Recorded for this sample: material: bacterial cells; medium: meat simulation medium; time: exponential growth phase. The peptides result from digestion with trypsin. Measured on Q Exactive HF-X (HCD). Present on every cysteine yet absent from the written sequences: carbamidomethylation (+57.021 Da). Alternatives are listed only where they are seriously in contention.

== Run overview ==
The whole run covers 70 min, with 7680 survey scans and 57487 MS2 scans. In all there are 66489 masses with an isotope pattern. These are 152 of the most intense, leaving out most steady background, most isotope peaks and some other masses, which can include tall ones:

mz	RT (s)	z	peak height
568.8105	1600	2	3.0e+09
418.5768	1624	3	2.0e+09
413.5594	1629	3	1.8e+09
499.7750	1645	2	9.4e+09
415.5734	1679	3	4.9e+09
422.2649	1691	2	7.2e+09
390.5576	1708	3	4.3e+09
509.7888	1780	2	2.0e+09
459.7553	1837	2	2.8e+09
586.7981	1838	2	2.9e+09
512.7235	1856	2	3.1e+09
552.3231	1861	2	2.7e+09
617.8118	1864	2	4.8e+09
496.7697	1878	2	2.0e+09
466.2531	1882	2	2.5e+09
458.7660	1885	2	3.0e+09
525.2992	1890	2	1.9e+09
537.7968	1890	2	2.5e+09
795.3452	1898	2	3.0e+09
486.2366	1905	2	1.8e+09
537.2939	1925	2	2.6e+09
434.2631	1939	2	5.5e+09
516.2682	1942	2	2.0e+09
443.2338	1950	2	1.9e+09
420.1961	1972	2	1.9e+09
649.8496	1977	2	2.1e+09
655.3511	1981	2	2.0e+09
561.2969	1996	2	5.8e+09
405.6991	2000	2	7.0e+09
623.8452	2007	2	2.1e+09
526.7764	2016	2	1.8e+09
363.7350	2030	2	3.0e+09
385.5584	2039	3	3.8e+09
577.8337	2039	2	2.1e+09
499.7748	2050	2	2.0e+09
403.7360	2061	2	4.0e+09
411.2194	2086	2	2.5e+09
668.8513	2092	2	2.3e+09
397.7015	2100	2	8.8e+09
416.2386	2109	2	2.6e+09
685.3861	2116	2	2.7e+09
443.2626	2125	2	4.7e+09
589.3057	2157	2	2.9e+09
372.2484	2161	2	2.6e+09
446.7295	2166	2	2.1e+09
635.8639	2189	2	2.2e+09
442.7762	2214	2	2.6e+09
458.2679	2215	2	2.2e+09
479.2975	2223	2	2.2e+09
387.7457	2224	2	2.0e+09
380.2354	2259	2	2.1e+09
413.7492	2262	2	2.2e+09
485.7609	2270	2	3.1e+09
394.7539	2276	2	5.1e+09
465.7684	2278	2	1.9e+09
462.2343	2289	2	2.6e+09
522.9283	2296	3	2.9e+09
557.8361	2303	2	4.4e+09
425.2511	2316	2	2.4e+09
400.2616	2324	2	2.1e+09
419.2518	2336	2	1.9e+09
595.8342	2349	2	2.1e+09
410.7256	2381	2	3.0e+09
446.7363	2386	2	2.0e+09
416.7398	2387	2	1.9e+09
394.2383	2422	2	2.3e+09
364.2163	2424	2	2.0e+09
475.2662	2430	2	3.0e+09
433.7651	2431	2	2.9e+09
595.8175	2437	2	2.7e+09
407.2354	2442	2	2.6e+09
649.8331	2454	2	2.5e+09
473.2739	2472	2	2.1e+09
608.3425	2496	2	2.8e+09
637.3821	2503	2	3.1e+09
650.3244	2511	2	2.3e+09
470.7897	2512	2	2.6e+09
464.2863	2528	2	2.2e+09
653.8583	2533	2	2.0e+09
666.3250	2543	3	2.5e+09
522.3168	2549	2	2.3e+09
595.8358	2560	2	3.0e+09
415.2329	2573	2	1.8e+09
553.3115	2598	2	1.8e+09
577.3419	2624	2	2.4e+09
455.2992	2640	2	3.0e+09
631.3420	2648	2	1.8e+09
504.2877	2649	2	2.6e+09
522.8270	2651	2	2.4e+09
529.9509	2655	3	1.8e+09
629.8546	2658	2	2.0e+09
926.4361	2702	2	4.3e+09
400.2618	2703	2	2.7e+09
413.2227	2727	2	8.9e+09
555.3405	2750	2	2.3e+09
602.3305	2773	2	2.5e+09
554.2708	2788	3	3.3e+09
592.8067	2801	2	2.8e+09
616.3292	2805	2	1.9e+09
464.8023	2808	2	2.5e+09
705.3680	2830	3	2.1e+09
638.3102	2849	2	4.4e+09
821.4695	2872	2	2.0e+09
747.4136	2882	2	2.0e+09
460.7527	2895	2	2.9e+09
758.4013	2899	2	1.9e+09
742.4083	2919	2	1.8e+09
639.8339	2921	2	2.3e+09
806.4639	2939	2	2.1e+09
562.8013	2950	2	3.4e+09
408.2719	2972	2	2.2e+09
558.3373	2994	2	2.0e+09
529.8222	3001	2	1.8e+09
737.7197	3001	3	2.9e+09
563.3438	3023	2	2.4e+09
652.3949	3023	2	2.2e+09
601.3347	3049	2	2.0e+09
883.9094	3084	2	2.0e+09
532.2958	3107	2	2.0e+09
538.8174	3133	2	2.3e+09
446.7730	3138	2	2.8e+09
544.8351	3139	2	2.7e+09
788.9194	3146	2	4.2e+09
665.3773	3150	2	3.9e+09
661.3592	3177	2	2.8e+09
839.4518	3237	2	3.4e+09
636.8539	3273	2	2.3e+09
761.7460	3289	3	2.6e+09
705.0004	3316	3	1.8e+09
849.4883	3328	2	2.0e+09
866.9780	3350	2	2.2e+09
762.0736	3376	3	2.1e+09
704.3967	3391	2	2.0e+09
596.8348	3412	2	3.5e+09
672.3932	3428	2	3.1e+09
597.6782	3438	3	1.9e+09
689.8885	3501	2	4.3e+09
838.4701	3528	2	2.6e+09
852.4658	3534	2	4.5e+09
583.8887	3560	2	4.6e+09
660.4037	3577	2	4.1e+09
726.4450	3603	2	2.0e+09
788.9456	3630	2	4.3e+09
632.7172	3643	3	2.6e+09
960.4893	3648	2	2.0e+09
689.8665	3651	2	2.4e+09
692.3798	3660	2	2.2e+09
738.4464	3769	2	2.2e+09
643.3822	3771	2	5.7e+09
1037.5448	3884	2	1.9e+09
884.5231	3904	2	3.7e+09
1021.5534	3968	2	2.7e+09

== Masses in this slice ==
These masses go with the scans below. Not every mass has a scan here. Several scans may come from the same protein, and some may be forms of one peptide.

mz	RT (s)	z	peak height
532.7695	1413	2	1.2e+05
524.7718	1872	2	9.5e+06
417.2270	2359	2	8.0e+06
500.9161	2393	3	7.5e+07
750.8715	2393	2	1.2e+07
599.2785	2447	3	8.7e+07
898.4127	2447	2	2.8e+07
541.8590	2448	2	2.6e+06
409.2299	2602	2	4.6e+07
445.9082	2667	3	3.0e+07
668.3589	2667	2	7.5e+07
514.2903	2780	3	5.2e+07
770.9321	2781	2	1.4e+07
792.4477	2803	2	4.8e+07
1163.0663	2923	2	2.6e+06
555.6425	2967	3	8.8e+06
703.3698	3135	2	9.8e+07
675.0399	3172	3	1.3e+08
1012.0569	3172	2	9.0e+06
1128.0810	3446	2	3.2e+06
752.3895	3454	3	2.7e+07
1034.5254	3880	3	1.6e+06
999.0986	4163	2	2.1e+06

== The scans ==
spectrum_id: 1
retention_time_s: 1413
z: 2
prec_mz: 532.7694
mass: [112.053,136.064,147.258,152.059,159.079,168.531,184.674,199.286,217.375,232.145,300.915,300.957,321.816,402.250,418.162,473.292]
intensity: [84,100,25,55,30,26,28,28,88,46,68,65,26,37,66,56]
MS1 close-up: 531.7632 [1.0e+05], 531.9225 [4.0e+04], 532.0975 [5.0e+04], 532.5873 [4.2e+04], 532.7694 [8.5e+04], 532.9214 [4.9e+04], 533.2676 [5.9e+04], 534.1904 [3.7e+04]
Candidate sequences:
  GTGTGM[Oxidation]AAAVGR [probable, 90%]
Explained peaks: 159.079 -> b2, 232.145 -> y2, 402.250 -> y4, 473.292 -> y5

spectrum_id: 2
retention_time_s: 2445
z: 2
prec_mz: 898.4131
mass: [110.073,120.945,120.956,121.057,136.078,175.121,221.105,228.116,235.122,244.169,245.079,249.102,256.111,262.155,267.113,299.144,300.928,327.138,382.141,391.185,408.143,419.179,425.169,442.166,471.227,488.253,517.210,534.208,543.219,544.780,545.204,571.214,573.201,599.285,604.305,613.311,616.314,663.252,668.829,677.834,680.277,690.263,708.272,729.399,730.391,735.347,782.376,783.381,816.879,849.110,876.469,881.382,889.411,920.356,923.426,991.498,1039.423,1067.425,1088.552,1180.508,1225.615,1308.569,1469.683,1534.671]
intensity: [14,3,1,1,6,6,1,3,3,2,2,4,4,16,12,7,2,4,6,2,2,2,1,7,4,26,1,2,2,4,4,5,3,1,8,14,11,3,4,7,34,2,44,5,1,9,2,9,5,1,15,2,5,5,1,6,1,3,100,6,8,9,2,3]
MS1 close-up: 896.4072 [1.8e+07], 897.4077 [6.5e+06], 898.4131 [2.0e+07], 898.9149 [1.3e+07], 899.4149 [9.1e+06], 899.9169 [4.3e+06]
Candidate sequences:
  YYDEHPDFIQPESR [confident, 99%]
Explained peaks: 110.073 -> immonium H, 136.078 -> immonium Y, 175.121 -> y1, 235.122 -> int HP, 245.079 -> int DE, 249.102 -> int EH-H2O, 262.155 -> y2, 267.113 -> int EH, 299.144 -> a2, 327.138 -> b2, 382.141 -> int DEH, 408.143 -> int YDE, 442.166 -> b3, 471.227 -> y4-NH3, 488.253 -> y4, 543.219 -> a4, 544.780 -> y9++, 545.204 -> int YDEH, 571.214 -> b4, 599.285 -> y5-NH3, 604.305 -> y10-H2O++, 613.311 -> y10++, 616.314 -> y5, 668.829 -> y11-H2O++, 677.834 -> y11++, 680.277 -> a5, 690.263 -> b5-H2O, 708.272 -> b5, 729.399 -> y6, 735.347 -> y12++, 816.879 -> y13++, 876.469 -> y7, 889.411 -> precursor-H2O++, 920.356 -> b7, 991.498 -> y8, 1067.425 -> b8, 1088.552 -> y9, 1180.508 -> b9, 1225.615 -> y10, 1308.569 -> b10, 1469.683 -> y12, 1534.671 -> b12

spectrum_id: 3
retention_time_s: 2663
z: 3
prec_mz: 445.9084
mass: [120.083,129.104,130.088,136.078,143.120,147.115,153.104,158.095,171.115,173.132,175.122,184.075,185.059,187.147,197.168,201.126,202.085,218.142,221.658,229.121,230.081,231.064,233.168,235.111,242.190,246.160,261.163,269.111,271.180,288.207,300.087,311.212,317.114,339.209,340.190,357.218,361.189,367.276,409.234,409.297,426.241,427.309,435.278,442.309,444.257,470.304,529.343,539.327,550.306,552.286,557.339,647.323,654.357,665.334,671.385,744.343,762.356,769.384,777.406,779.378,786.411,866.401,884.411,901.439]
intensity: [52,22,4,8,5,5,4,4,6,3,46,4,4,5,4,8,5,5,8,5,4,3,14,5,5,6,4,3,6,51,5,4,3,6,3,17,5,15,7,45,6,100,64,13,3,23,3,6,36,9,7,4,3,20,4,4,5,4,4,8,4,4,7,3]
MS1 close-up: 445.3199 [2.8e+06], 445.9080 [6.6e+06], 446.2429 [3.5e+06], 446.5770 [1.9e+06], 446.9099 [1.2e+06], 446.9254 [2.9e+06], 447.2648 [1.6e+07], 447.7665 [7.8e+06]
Candidate sequences:
  KLDISNDDFIR [confident, 99%]
Explained peaks: 120.083 -> immonium F, 158.095 -> y1-NH3, 173.132 -> int IS-CO, 175.122 -> y1, 184.075 -> int SN-H2O, 201.126 -> int IS, 202.085 -> int SN, 218.142 -> y3++, 229.121 -> int LD, 230.081 -> int ND, 231.064 -> int DD, 233.168 -> int FI-CO, 242.190 -> b2, 261.163 -> int FI, 271.180 -> y2-NH3, 288.207 -> y2, 317.114 -> int SND, 339.209 -> b3-H2O, 340.190 -> b3-NH3, 357.218 -> b3, 435.278 -> y3, 442.309 -> a4, 470.304 -> b4, 529.343 -> a5, 539.327 -> b5-H2O, 550.306 -> y4, 557.339 -> b5, 647.323 -> y5-H2O, 654.357 -> b6-NH3, 665.334 -> y5, 671.385 -> b6, 762.356 -> y6-NH3, 769.384 -> b7-NH3, 779.378 -> y6, 786.411 -> b7, 884.411 -> b8-NH3, 901.439 -> b8

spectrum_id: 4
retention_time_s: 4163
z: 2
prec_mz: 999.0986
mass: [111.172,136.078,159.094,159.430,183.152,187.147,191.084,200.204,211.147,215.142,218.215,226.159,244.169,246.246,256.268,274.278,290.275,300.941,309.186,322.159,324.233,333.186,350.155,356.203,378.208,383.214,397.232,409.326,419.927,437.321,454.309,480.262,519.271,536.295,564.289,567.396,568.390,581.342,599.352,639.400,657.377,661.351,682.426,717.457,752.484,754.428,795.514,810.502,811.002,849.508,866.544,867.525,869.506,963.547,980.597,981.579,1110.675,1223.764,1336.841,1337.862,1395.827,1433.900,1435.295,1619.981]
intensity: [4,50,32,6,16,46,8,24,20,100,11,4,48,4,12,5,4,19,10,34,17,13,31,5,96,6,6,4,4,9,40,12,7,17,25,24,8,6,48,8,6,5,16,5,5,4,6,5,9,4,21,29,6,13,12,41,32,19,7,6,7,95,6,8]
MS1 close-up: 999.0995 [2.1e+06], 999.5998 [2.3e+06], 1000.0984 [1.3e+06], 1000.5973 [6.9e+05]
Candidate sequences:
  TIYWPIILMALDLPLPK [confident, 99%]
Explained peaks: 136.078 -> immonium Y, 159.094 -> immonium W, 183.152 -> int PI-CO, 187.147 -> a2, 211.147 -> int PI, 215.142 -> b2, 226.159 -> y2-H2O, 244.169 -> y2, 322.159 -> int YW-CO, 324.233 -> int PII, 350.155 -> int YW, 378.208 -> b3, 397.232 -> int WPI, 437.321 -> int PIIL, 454.309 -> y4, 536.295 -> a4, 564.289 -> b4, 567.396 -> y5, 639.400 -> int PIILMA, 682.426 -> y6, 717.457 -> y13++, 795.514 -> y7, 810.502 -> y14++, 811.002 -> y14++ isotope, 866.544 -> y8, 869.506 -> b7-H2O, 1110.675 -> y10, 1223.764 -> y11, 1336.841 -> y12, 1433.900 -> y13, 1619.981 -> y14

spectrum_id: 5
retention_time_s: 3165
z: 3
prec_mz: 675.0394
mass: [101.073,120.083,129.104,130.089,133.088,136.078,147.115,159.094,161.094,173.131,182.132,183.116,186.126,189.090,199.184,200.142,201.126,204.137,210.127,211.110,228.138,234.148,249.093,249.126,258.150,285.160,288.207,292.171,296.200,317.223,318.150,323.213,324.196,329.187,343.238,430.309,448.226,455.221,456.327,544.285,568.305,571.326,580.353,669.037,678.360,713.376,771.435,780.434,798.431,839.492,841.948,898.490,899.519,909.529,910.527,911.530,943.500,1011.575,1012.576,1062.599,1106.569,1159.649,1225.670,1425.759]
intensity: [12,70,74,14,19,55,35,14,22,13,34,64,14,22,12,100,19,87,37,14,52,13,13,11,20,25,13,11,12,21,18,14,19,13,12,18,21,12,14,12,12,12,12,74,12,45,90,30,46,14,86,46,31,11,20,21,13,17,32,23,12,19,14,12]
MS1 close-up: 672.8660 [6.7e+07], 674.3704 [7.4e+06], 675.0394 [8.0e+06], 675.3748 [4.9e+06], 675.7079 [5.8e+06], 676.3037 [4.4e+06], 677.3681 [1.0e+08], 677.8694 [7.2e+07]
Candidate sequences:
  QVISGIAEYYKPEDLIGK [confident, 99%]
Explained peaks: 101.073 -> a1, 129.104 -> y1-H2O, 130.089 -> y1-NH3, 136.078 -> immonium Y, 147.115 -> y1, 173.131 -> int IS-CO, 183.116 -> int IS-H2O, 186.126 -> y2-H2O, 200.142 -> a2, 201.126 -> int IS, 204.137 -> y2, 210.127 -> b2-H2O, 211.110 -> b2-NH3, 228.138 -> b2, 258.150 -> int ISG, 292.171 -> int YK, 317.223 -> y3, 323.213 -> b3-H2O, 324.196 -> b3-NH3, 329.187 -> int SGIA, 430.309 -> y4, 455.221 -> int PEDL, 568.305 -> int PEDLI, 580.353 -> b6-H2O, 669.037 -> precursor-H2O+++, 713.376 -> y12++, 771.435 -> y7, 780.434 -> b8-H2O, 798.431 -> y14++, 841.948 -> y15++, 898.490 -> y16++, 943.500 -> b9-H2O, 1062.599 -> y9, 1106.569 -> b10-H2O, 1225.670 -> y10, 1425.759 -> y12

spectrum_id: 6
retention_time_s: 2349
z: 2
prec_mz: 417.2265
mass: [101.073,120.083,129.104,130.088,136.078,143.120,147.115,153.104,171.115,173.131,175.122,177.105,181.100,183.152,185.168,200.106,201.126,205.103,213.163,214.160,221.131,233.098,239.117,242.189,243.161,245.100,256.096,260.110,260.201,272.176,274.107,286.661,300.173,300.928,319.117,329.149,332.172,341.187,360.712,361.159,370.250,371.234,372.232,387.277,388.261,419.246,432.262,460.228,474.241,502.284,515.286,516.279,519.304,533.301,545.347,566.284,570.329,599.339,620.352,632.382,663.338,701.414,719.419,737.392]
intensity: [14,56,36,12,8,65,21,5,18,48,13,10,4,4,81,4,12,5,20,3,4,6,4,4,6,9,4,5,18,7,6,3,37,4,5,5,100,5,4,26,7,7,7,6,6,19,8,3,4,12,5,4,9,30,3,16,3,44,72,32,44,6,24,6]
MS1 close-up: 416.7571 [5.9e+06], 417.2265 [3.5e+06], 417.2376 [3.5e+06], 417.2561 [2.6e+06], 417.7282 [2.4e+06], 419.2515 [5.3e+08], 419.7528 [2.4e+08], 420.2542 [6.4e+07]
Candidate sequences:
  AVPM[Oxidation]FPR [confident, 99%]
Explained peaks: 120.083 -> immonium F, 143.120 -> a2, 153.104 -> b2-H2O, 171.115 -> b2, 175.122 -> y1, 272.176 -> y2, 300.173 -> y5-CH4SO++, 332.172 -> y5++, 419.246 -> y3, 502.284 -> y4-CH4SO, 566.284 -> y4, 599.339 -> y5-CH4SO, 663.338 -> y5

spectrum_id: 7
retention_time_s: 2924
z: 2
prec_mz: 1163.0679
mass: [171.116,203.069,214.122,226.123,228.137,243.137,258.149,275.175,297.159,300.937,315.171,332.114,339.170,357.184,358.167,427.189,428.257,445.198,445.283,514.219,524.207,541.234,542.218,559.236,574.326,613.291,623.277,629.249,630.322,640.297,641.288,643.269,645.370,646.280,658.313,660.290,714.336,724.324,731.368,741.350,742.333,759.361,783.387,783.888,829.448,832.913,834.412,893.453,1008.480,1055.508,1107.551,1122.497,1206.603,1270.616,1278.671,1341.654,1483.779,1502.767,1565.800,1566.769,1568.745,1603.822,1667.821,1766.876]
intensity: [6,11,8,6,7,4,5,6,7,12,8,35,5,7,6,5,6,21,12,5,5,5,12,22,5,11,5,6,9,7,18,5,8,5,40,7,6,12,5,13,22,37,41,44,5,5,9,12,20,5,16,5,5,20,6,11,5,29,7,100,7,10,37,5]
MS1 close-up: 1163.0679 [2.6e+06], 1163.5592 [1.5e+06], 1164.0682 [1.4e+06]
Candidate sequences:
  SDELNVTPQAYVDTM[Oxidation]AEGIQK [confident, 99%]
Explained peaks: 171.116 -> int GI, 203.069 -> b2, 214.122 -> int NV, 226.123 -> int PQ, 228.137 -> int LN, 243.137 -> int EL, 258.149 -> y2-NH3, 275.175 -> y2, 297.159 -> int PQA, 315.171 -> int NVT, 332.114 -> b3, 339.170 -> int ELN-H2O, 357.184 -> int ELN, 358.167 -> int DEL, 427.189 -> b4-H2O, 428.257 -> y4-NH3, 445.198 -> b4, 445.283 -> y4, 541.234 -> b5-H2O, 542.218 -> b5-NH3, 574.326 -> y5, 630.322 -> a6, 640.297 -> b6-H2O, 641.288 -> b6-NH3, 645.370 -> y6, 658.313 -> b6, 731.368 -> a7, 741.350 -> b7-H2O, 742.333 -> b7-NH3, 759.361 -> b7, 783.888 -> y14++, 829.448 -> y8-CH4SO, 834.412 -> y15++, 893.453 -> y8, 1008.480 -> y9, 1055.508 -> b10, 1107.551 -> y10, 1270.616 -> y11, 1341.654 -> y12, 1502.767 -> y14-CH4SO, 1566.769 -> y14, 1603.822 -> y15-CH4SO, 1667.821 -> y15, 1766.876 -> y16

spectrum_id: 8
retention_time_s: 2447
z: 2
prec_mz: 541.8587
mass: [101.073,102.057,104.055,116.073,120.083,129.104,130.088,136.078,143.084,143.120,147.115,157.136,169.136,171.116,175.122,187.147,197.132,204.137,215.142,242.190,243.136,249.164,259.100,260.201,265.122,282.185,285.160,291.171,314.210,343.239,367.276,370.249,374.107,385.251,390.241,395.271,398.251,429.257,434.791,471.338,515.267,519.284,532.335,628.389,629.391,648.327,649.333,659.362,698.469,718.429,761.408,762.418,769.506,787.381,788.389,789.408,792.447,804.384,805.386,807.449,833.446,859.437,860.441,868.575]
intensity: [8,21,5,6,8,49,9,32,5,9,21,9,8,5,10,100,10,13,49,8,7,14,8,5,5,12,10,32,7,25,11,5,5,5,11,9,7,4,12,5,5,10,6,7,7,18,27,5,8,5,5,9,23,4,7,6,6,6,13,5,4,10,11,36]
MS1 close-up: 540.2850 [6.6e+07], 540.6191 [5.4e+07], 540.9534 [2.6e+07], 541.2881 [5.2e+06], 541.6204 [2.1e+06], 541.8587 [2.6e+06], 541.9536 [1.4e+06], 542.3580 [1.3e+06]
Candidate sequences:
  TIVANLKPVK [confident, 99%]
Explained peaks: 129.104 -> y1-H2O, 130.088 -> y1-NH3, 147.115 -> y1, 187.147 -> a2, 197.132 -> b2-H2O, 215.142 -> b2, 285.160 -> int VAN, 314.210 -> b3, 343.239 -> y3, 385.251 -> b4, 434.791 -> y8++, 471.338 -> y4, 698.469 -> y6, 769.506 -> y7, 868.575 -> y8

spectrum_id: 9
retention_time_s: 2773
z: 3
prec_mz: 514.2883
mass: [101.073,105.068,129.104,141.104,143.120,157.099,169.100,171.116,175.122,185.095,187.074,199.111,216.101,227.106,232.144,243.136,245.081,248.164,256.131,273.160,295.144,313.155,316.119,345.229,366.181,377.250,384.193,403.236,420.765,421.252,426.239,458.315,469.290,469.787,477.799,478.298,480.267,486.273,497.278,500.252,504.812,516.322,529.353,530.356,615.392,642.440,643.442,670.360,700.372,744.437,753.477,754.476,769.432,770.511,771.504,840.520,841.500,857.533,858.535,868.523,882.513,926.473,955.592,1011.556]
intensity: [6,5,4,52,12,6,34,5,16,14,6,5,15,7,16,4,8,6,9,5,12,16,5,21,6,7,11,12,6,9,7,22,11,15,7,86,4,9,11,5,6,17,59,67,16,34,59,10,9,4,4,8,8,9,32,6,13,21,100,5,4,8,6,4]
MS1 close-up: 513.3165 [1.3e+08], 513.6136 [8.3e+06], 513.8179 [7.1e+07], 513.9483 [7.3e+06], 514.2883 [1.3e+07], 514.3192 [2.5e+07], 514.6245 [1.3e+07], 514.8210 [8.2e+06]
Candidate sequences:
  SKGNVVDPEVLIDR [probable, 90%]
Explained peaks: 175.122 -> y1, 199.111 -> b2-NH3, 256.131 -> b3-NH3, 273.160 -> b3, 403.236 -> y3, 421.252 -> y7++, 486.273 -> b5, 516.322 -> y4, 615.392 -> y5, 700.372 -> b7, 744.437 -> y6, 926.473 -> b9
Likely co-fragmented peptide: APSQLAILGR (2+), giving 169.100 -> b2, 232.144 -> y2, 345.229 -> y3, 384.193 -> b4, 458.315 -> y4, 497.278 -> b5, 529.353 -> y5, 642.440 -> y6, 857.533 -> y8

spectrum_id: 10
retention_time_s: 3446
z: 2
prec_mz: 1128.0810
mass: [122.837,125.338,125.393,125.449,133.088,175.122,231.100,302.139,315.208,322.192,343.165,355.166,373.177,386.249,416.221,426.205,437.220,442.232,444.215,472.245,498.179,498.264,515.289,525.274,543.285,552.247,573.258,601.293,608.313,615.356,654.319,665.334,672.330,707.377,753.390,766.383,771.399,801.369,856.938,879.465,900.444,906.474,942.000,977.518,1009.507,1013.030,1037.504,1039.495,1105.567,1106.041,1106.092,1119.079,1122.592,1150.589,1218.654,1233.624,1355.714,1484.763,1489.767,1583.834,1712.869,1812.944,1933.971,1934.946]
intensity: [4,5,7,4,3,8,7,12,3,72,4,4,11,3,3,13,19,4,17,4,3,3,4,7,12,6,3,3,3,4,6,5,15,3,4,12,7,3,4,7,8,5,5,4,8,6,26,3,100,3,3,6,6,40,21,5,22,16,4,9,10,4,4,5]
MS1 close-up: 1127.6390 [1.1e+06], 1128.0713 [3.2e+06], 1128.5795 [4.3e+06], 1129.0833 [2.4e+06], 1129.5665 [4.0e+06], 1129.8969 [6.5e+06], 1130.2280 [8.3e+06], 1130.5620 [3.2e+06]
Candidate sequences:
  TEAAAVEVEHLPEITIDDFR [confident, 99%]
Explained peaks: 175.122 -> y1, 231.100 -> b2, 302.139 -> b3, 322.192 -> y2, 343.165 -> int EAAA, 355.166 -> b4-H2O, 373.177 -> b4, 416.221 -> a5, 426.205 -> b5-H2O, 437.220 -> y3, 444.215 -> b5, 515.289 -> a6, 525.274 -> b6-H2O, 543.285 -> b6, 552.247 -> y4, 654.319 -> b7-H2O, 665.334 -> y5, 672.330 -> b7, 753.390 -> b8-H2O, 766.383 -> y6, 771.399 -> b8, 856.938 -> y14++, 879.465 -> y7, 900.444 -> b9, 906.474 -> y15++, 942.000 -> y16++, 977.518 -> y17++, 1009.507 -> a10, 1013.030 -> y18++, 1037.504 -> b10, 1105.567 -> y9, 1119.079 -> precursor-H2O++, 1122.592 -> a11, 1150.589 -> b11, 1218.654 -> y10, 1355.714 -> y11, 1484.763 -> y12, 1489.767 -> b14, 1583.834 -> y13, 1712.869 -> y14, 1933.971 -> b18

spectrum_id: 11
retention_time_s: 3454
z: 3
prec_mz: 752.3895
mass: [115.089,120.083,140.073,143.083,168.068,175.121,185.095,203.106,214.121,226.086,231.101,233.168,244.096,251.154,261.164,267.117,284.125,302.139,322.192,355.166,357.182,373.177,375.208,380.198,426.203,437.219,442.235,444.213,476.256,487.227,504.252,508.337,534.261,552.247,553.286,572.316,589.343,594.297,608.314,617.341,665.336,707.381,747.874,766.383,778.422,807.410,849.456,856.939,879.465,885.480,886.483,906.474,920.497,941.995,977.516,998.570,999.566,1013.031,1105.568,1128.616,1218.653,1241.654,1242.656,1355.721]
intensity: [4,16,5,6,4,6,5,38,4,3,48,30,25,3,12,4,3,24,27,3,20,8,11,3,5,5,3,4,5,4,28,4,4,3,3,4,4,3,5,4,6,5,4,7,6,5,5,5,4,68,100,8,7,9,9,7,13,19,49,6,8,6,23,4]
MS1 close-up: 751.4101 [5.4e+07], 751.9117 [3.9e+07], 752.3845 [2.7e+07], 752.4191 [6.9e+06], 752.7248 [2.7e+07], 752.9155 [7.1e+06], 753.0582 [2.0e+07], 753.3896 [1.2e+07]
The same neutral mass as scan 10, in a different charge state and at about the same time. Shared peaks include scan 10's y9, y10, y11, y14++, y15++, y16++, y17++ and y18++.
Candidate sequences:
  TEAAAVEVEHLPEITIDDFR [confident, 99%]
Explained peaks: 115.089 -> int AA-CO, 120.083 -> immonium F, 143.083 -> int AA, 175.121 -> y1, 203.106 -> a2, 214.121 -> int AAA, 231.101 -> b2, 251.154 -> int HL, 284.125 -> b3-H2O, 302.139 -> b3, 322.192 -> y2, 355.166 -> b4-H2O, 373.177 -> b4, 380.198 -> int EHL, 426.203 -> b5-H2O, 437.219 -> y3, 444.213 -> b5, 552.247 -> y4, 553.286 -> y9++, 665.336 -> y5, 766.383 -> y6, 856.939 -> y14++, 879.465 -> y7, 906.474 -> y15++, 941.995 -> y16++, 977.516 -> y17++, 1013.031 -> y18++, 1105.568 -> y9, 1218.653 -> y10, 1355.721 -> y11
Likely co-fragmented peptide: FINEIPEELLER (2+), giving 261.164 -> b2, 375.208 -> b3, 504.252 -> b4, 617.341 -> b5, 885.480 -> y7, 998.570 -> y8, 1241.654 -> y10

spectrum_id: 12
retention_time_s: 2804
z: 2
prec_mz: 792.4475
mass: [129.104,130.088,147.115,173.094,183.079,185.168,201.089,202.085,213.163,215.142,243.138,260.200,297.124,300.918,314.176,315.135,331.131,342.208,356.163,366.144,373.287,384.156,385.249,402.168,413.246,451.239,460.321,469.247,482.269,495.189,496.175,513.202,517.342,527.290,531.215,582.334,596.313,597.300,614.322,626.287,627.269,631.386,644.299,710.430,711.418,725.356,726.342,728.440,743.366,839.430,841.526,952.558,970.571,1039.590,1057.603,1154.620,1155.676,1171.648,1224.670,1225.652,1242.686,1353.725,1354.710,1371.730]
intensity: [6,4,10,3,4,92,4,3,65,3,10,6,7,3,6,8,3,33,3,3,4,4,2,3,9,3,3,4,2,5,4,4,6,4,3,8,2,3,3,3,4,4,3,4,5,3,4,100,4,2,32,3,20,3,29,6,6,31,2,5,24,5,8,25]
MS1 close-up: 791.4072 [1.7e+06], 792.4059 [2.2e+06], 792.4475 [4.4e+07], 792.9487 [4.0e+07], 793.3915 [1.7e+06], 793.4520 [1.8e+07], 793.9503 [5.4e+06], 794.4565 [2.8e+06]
Candidate sequences:
  VIEANSELPNGSLIK [confident, 99%]
Explained peaks: 129.104 -> y1-H2O, 130.088 -> y1-NH3, 147.115 -> y1, 173.094 -> int EA-CO, 183.079 -> int EA-H2O, 185.168 -> a2, 201.089 -> int EA, 202.085 -> int NS, 213.163 -> b2, 215.142 -> int IE-CO, 243.138 -> int IE, 260.200 -> y2, 297.124 -> int EAN-H2O, 314.176 -> int IEA, 315.135 -> int EAN, 331.131 -> int NSE, 342.208 -> b3, 356.163 -> int PNGS, 373.287 -> y3, 385.249 -> a4, 402.168 -> int EANS, 413.246 -> b4, 460.321 -> y4, 469.247 -> int PNGSL, 517.342 -> y5, 527.290 -> b5, 582.334 -> int PNGSLI, 596.313 -> b6-H2O, 597.300 -> b6-NH3, 614.322 -> b6, 631.386 -> y6, 710.430 -> y7-H2O, 711.418 -> y7-NH3, 725.356 -> b7-H2O, 726.342 -> b7-NH3, 728.440 -> y7, 743.366 -> b7, 839.430 -> b8-NH3, 841.526 -> y8, 952.558 -> y9-H2O, 970.571 -> y9, 1039.590 -> y10-H2O, 1057.603 -> y10, 1154.620 -> y11-NH3, 1171.648 -> y11, 1224.670 -> y12-H2O, 1225.652 -> y12-NH3, 1242.686 -> y12, 1353.725 -> y13-H2O, 1354.710 -> y13-NH3, 1371.730 -> y13

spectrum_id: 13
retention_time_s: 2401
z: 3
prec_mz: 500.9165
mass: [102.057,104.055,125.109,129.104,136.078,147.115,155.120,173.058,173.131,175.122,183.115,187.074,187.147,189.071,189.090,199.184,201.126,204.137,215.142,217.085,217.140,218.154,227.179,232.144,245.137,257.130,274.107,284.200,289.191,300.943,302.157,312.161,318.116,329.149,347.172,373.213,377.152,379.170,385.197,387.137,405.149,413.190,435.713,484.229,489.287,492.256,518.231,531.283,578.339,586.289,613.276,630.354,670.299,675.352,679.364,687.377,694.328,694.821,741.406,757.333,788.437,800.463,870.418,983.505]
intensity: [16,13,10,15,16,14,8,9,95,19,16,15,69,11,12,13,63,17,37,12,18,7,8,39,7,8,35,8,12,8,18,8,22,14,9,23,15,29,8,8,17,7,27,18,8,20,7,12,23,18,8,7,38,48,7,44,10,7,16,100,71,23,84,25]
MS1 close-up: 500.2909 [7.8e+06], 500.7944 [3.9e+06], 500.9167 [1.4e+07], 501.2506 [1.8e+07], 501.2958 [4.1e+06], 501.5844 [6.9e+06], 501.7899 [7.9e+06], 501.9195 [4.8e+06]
Candidate sequences:
  LSEGMILSGEHDGR [confident, 99%]
Explained peaks: 102.057 -> immonium E, 104.055 -> immonium M, 173.058 -> int DG, 173.131 -> a2, 175.122 -> y1, 183.115 -> b2-H2O, 187.074 -> int EG, 189.071 -> int GM, 189.090 -> int SE-CO, 199.184 -> int IL-CO, 201.126 -> b2, 217.085 -> int SE, 217.140 -> int MI-CO, 227.179 -> int IL, 232.144 -> y2, 245.137 -> int MI, 274.107 -> int SEG, 302.157 -> int GMI, 312.161 -> b3-H2O, 318.116 -> int EGM, 347.172 -> y3, 379.170 -> y7++, 405.149 -> int SEGM, 435.713 -> y8++, 484.229 -> y4, 492.256 -> y9++, 518.231 -> b5, 586.289 -> y11++, 613.276 -> y5, 670.299 -> y6, 694.328 -> y13++, 757.333 -> y7, 870.418 -> y8, 983.505 -> y9

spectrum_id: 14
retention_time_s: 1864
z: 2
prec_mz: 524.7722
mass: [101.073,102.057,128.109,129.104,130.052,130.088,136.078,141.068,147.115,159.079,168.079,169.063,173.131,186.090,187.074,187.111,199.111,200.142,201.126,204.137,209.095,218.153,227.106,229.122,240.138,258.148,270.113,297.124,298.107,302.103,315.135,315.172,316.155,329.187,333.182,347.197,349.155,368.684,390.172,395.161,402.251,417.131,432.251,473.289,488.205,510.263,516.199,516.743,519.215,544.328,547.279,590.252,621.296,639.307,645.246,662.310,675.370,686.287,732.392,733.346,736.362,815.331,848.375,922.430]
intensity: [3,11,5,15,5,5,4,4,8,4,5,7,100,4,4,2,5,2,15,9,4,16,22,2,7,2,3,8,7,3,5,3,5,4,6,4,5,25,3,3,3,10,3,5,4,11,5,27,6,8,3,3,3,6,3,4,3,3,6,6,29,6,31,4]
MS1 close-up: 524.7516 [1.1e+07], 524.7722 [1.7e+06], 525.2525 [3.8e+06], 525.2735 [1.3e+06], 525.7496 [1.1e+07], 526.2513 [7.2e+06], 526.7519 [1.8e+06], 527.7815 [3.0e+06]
Relative to scan 1, the neutral mass is about 15.99 Da lighter. Recurring here: that scan's b2, y4 and y5.
Candidate sequences:
  GTGTGMAAAVGR [probable, 90%]
Explained peaks: 141.068 -> b2-H2O, 159.079 -> b2, 402.251 -> y4, 473.289 -> y5, 544.328 -> y6, 675.370 -> y7, 732.392 -> y8

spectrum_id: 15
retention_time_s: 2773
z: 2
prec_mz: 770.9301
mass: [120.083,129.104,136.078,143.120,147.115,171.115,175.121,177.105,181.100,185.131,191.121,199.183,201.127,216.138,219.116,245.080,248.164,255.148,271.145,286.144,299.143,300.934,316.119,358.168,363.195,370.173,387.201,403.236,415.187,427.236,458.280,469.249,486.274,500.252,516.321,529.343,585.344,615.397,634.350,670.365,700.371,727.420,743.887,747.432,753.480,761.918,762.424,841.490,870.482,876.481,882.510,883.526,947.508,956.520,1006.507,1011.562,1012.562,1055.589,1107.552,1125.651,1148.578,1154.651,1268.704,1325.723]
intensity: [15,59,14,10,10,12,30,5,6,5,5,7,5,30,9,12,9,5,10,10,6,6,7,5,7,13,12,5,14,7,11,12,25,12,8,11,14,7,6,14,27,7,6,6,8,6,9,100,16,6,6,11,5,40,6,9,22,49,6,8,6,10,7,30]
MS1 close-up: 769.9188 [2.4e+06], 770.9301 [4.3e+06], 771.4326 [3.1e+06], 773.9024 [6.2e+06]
The same neutral mass as scan 9, at another charge and at about the same time. The peaks in common include scan 9's b5, b7, y1, y3, y4 and y5.
Candidate sequences:
  SKGNVVDPEVLIDR [confident, 99%]
Explained peaks: 175.121 -> y1, 216.138 -> b2, 255.148 -> b3-H2O, 271.145 -> int GNV, 370.173 -> b4-NH3, 387.201 -> b4, 403.236 -> y3, 458.280 -> a5, 469.249 -> b5-NH3, 486.274 -> b5, 516.321 -> y4, 585.344 -> b6, 615.397 -> y5, 700.371 -> b7, 727.420 -> y13++, 761.918 -> precursor-H2O++, 762.424 -> precursor-NH3++, 841.490 -> y7, 956.520 -> y8, 1055.589 -> y9, 1154.651 -> y10, 1268.704 -> y11, 1325.723 -> y12
Likely co-fragmented peptide: VADEIEIVGIHDTK (2+), giving 147.115 -> y1, 171.115 -> b2, 248.164 -> y2, 286.144 -> b3, 363.195 -> y3, 415.187 -> b4, 500.252 -> y4, 670.365 -> y6, 1011.562 -> y9

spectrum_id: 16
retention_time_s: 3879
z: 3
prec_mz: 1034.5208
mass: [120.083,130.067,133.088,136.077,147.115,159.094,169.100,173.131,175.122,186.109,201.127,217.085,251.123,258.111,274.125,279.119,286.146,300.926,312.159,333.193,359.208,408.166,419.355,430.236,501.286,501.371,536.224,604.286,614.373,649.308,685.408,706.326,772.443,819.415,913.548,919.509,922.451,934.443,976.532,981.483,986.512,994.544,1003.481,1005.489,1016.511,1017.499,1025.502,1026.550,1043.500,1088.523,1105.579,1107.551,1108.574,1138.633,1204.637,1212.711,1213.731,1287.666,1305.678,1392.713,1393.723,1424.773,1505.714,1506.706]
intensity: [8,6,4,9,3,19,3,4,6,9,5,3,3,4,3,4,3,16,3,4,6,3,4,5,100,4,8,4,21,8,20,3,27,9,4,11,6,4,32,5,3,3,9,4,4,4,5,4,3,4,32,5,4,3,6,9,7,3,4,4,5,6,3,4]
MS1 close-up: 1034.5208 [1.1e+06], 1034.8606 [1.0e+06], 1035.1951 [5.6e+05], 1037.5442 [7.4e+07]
Candidate sequences:
  MFEQLGLDATGLNDW[Oxidation]STVEGFSAIPAGTR selected as M+2 [confident, 99%]
Explained peaks: 120.083 -> immonium F, 159.094 -> immonium W, 169.100 -> int PA, 173.131 -> int TV-CO, 175.122 -> y1, 201.127 -> int TV, 251.123 -> a2, 258.111 -> int EQ, 279.119 -> b2, 333.193 -> y3, 408.166 -> b3, 501.286 -> y5, 536.224 -> b4, 614.373 -> y6, 649.308 -> b5, 685.408 -> y7, 706.326 -> b6, 772.443 -> y8, 819.415 -> b7, 919.509 -> y9, 934.443 -> b8, 976.532 -> y10, 1005.489 -> b9, 1088.523 -> b10-H2O, 1105.579 -> y11, 1204.637 -> y12, 1287.666 -> y13-H2O, 1305.678 -> y13, 1392.713 -> y14, 1393.723 -> y14 isotope, 1505.714 -> b14, 1506.706 -> b14 isotope

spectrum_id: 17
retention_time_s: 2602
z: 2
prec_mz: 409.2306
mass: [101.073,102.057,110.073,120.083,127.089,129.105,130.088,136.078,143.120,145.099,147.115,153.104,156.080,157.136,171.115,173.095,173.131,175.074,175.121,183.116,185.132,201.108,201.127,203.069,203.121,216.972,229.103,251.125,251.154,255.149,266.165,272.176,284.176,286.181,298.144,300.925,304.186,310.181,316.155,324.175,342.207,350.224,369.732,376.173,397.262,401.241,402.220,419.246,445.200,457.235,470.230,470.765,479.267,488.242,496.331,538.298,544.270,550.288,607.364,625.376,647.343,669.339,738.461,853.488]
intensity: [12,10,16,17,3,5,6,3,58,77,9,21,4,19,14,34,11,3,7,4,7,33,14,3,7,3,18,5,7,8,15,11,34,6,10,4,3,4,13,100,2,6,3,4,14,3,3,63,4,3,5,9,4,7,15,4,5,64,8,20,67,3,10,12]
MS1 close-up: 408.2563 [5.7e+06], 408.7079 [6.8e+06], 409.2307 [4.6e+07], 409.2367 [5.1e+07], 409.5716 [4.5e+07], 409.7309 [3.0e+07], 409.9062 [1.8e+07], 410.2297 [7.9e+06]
Against scan 6, the neutral mass is about 15.99 Da lighter. Shared peaks include that scan's b2, y1, y2 and y3. Moved by the same mass, divided by the ion's charge: that scan's y4 to 550.288, y5 to 647.343, y5++ to 324.175.
Candidate sequences:
  AVPMFPR [confident, 99%]
Explained peaks: 120.083 -> immonium F, 143.120 -> a2, 153.104 -> b2-H2O, 171.115 -> b2, 175.121 -> y1, 201.108 -> int PM-CO, 229.103 -> int PM, 255.149 -> y2-NH3, 272.176 -> y2, 324.175 -> y5++, 376.173 -> int PMF, 402.220 -> y3-NH3, 419.246 -> y3, 550.288 -> y4, 647.343 -> y5
Likely co-fragmented peptide: TALSDIEVIHK (3+), giving 147.115 -> y1, 173.095 -> b2, 284.176 -> y2, 286.181 -> b3, 397.262 -> y3, 488.242 -> b5, 496.331 -> y4, 625.376 -> y5, 738.461 -> y6, 853.488 -> y7

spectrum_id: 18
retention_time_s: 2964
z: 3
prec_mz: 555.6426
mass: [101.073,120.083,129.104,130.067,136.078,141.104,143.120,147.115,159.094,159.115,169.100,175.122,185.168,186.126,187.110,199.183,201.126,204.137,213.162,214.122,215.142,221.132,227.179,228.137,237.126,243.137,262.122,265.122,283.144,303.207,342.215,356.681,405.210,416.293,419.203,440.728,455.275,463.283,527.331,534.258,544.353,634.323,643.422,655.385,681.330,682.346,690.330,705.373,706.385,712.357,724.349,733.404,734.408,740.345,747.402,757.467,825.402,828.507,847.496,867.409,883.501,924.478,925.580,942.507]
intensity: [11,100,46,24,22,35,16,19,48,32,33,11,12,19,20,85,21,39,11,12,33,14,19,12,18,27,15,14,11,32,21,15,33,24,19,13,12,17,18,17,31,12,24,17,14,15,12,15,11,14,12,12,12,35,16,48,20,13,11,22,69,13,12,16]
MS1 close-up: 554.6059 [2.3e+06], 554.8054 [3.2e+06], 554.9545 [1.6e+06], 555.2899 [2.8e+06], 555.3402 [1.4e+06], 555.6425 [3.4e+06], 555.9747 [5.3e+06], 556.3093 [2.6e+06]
Candidate sequences:
  FDKYWPANVQIVGK [confident, 99%]
Explained peaks: 101.073 -> immonium Q, 120.083 -> immonium F, 129.104 -> y1-H2O, 136.078 -> immonium Y, 147.115 -> y1, 159.094 -> immonium W, 186.126 -> y2-H2O, 187.110 -> y2-NH3, 204.137 -> y2, 283.144 -> int PAN, 303.207 -> y3, 416.293 -> y4, 419.203 -> b6++, 463.283 -> y9++, 527.331 -> y5-NH3, 544.353 -> y5, 643.422 -> y6, 712.357 -> a5, 740.345 -> b5, 757.467 -> y7, 828.507 -> y8

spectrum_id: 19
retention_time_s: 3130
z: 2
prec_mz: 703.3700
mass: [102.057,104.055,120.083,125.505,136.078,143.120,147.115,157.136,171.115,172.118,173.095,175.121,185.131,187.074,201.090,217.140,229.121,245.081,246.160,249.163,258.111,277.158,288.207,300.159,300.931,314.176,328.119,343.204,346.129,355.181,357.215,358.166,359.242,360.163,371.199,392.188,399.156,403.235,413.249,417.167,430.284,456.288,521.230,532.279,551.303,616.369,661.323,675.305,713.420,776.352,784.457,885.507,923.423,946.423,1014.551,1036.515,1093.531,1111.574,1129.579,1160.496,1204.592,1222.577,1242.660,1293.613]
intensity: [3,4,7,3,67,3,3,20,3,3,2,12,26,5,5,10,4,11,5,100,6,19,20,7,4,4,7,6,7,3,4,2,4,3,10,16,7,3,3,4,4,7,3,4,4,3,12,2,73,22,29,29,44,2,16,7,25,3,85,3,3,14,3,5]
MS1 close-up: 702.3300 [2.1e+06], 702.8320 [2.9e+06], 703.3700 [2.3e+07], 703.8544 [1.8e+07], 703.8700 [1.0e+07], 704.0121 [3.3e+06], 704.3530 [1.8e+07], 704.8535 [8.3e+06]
Candidate sequences:
  YIDETAPWALAR [confident, 99%]
Explained peaks: 102.057 -> immonium E, 136.078 -> immonium Y, 173.095 -> int TA, 175.121 -> y1, 229.121 -> int ID, 245.081 -> int DE, 246.160 -> y2, 249.163 -> a2, 277.158 -> b2, 328.119 -> int DET-H2O, 346.129 -> int DET, 355.181 -> int APW, 357.215 -> y6++, 358.166 -> int IDE, 359.242 -> y3, 392.188 -> b3, 417.167 -> int DETA, 430.284 -> y4, 521.230 -> b4, 616.369 -> y5, 675.305 -> b6-H2O, 713.420 -> y6, 784.457 -> y7, 885.507 -> y8, 1014.551 -> y9, 1111.574 -> y10-H2O, 1129.579 -> y10, 1242.660 -> y11
Likely co-fragmented peptide: LAEGLFDEEDLR (2+), giving 185.131 -> b2, 288.207 -> y2, 314.176 -> b3, 371.199 -> b4, 403.235 -> y3, 532.279 -> y4, 661.323 -> y5, 776.352 -> y6, 923.423 -> y7, 1036.515 -> y8, 1093.531 -> y9, 1222.577 -> y10, 1293.613 -> y11

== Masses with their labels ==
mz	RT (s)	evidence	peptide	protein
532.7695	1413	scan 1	GTGTGM[Oxidation]AAAVGR	niaP
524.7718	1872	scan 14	GTGTGMAAAVGR	niaP
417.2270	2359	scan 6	AVPM[Oxidation]FPR	metS
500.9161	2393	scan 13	LSEGMILSGEHDGR	metS
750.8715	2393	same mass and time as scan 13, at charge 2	LSEGMILSGEHDGR	metS
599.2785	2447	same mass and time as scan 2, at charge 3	YYDEHPDFIQPESR	metS
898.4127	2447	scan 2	YYDEHPDFIQPESR	metS
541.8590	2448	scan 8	TIVANLKPVK	metS
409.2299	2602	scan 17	AVPMFPR	metS
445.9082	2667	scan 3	KLDISNDDFIR	metS
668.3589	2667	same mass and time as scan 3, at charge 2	KLDISNDDFIR	metS
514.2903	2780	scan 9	SKGNVVDPEVLIDR	metS
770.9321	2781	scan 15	SKGNVVDPEVLIDR	metS
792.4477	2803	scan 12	VIEANSELPNGSLIK	metS
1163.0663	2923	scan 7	SDELNVTPQAYVDTM[Oxidation]AEGIQK	metS
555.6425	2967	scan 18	FDKYWPANVQIVGK	metS
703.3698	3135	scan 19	YIDETAPWALAR	metS
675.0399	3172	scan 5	QVISGIAEYYKPEDLIGK	metS
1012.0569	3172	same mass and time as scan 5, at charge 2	QVISGIAEYYKPEDLIGK	metS
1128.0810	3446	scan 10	TEAAAVEVEHLPEITIDDFR	metS
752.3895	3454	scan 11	TEAAAVEVEHLPEITIDDFR	metS
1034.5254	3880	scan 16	MFEQLGLDATGLNDW[Oxidation]STVEGFSAIPAGTR selected as M+2	metS
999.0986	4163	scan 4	TIYWPIILMALDLPLPK	metS

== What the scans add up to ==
- Scans 2, 3, 4, 5, 6, 7, 8, 9, 10, 11, 12, 13, 15, 16, 17, 18 and 19: 14 peptides of Methionine--tRNA ligase (metS, A0A1D2KGM5). These scans cover residues 63-83, 87-97, 187-200, 261-274, 281-297, 315-328, 437-448, 485-513, 518-524, 546-565, 600-617, 620-629, 634-647 and 650-664 of its 664 residues.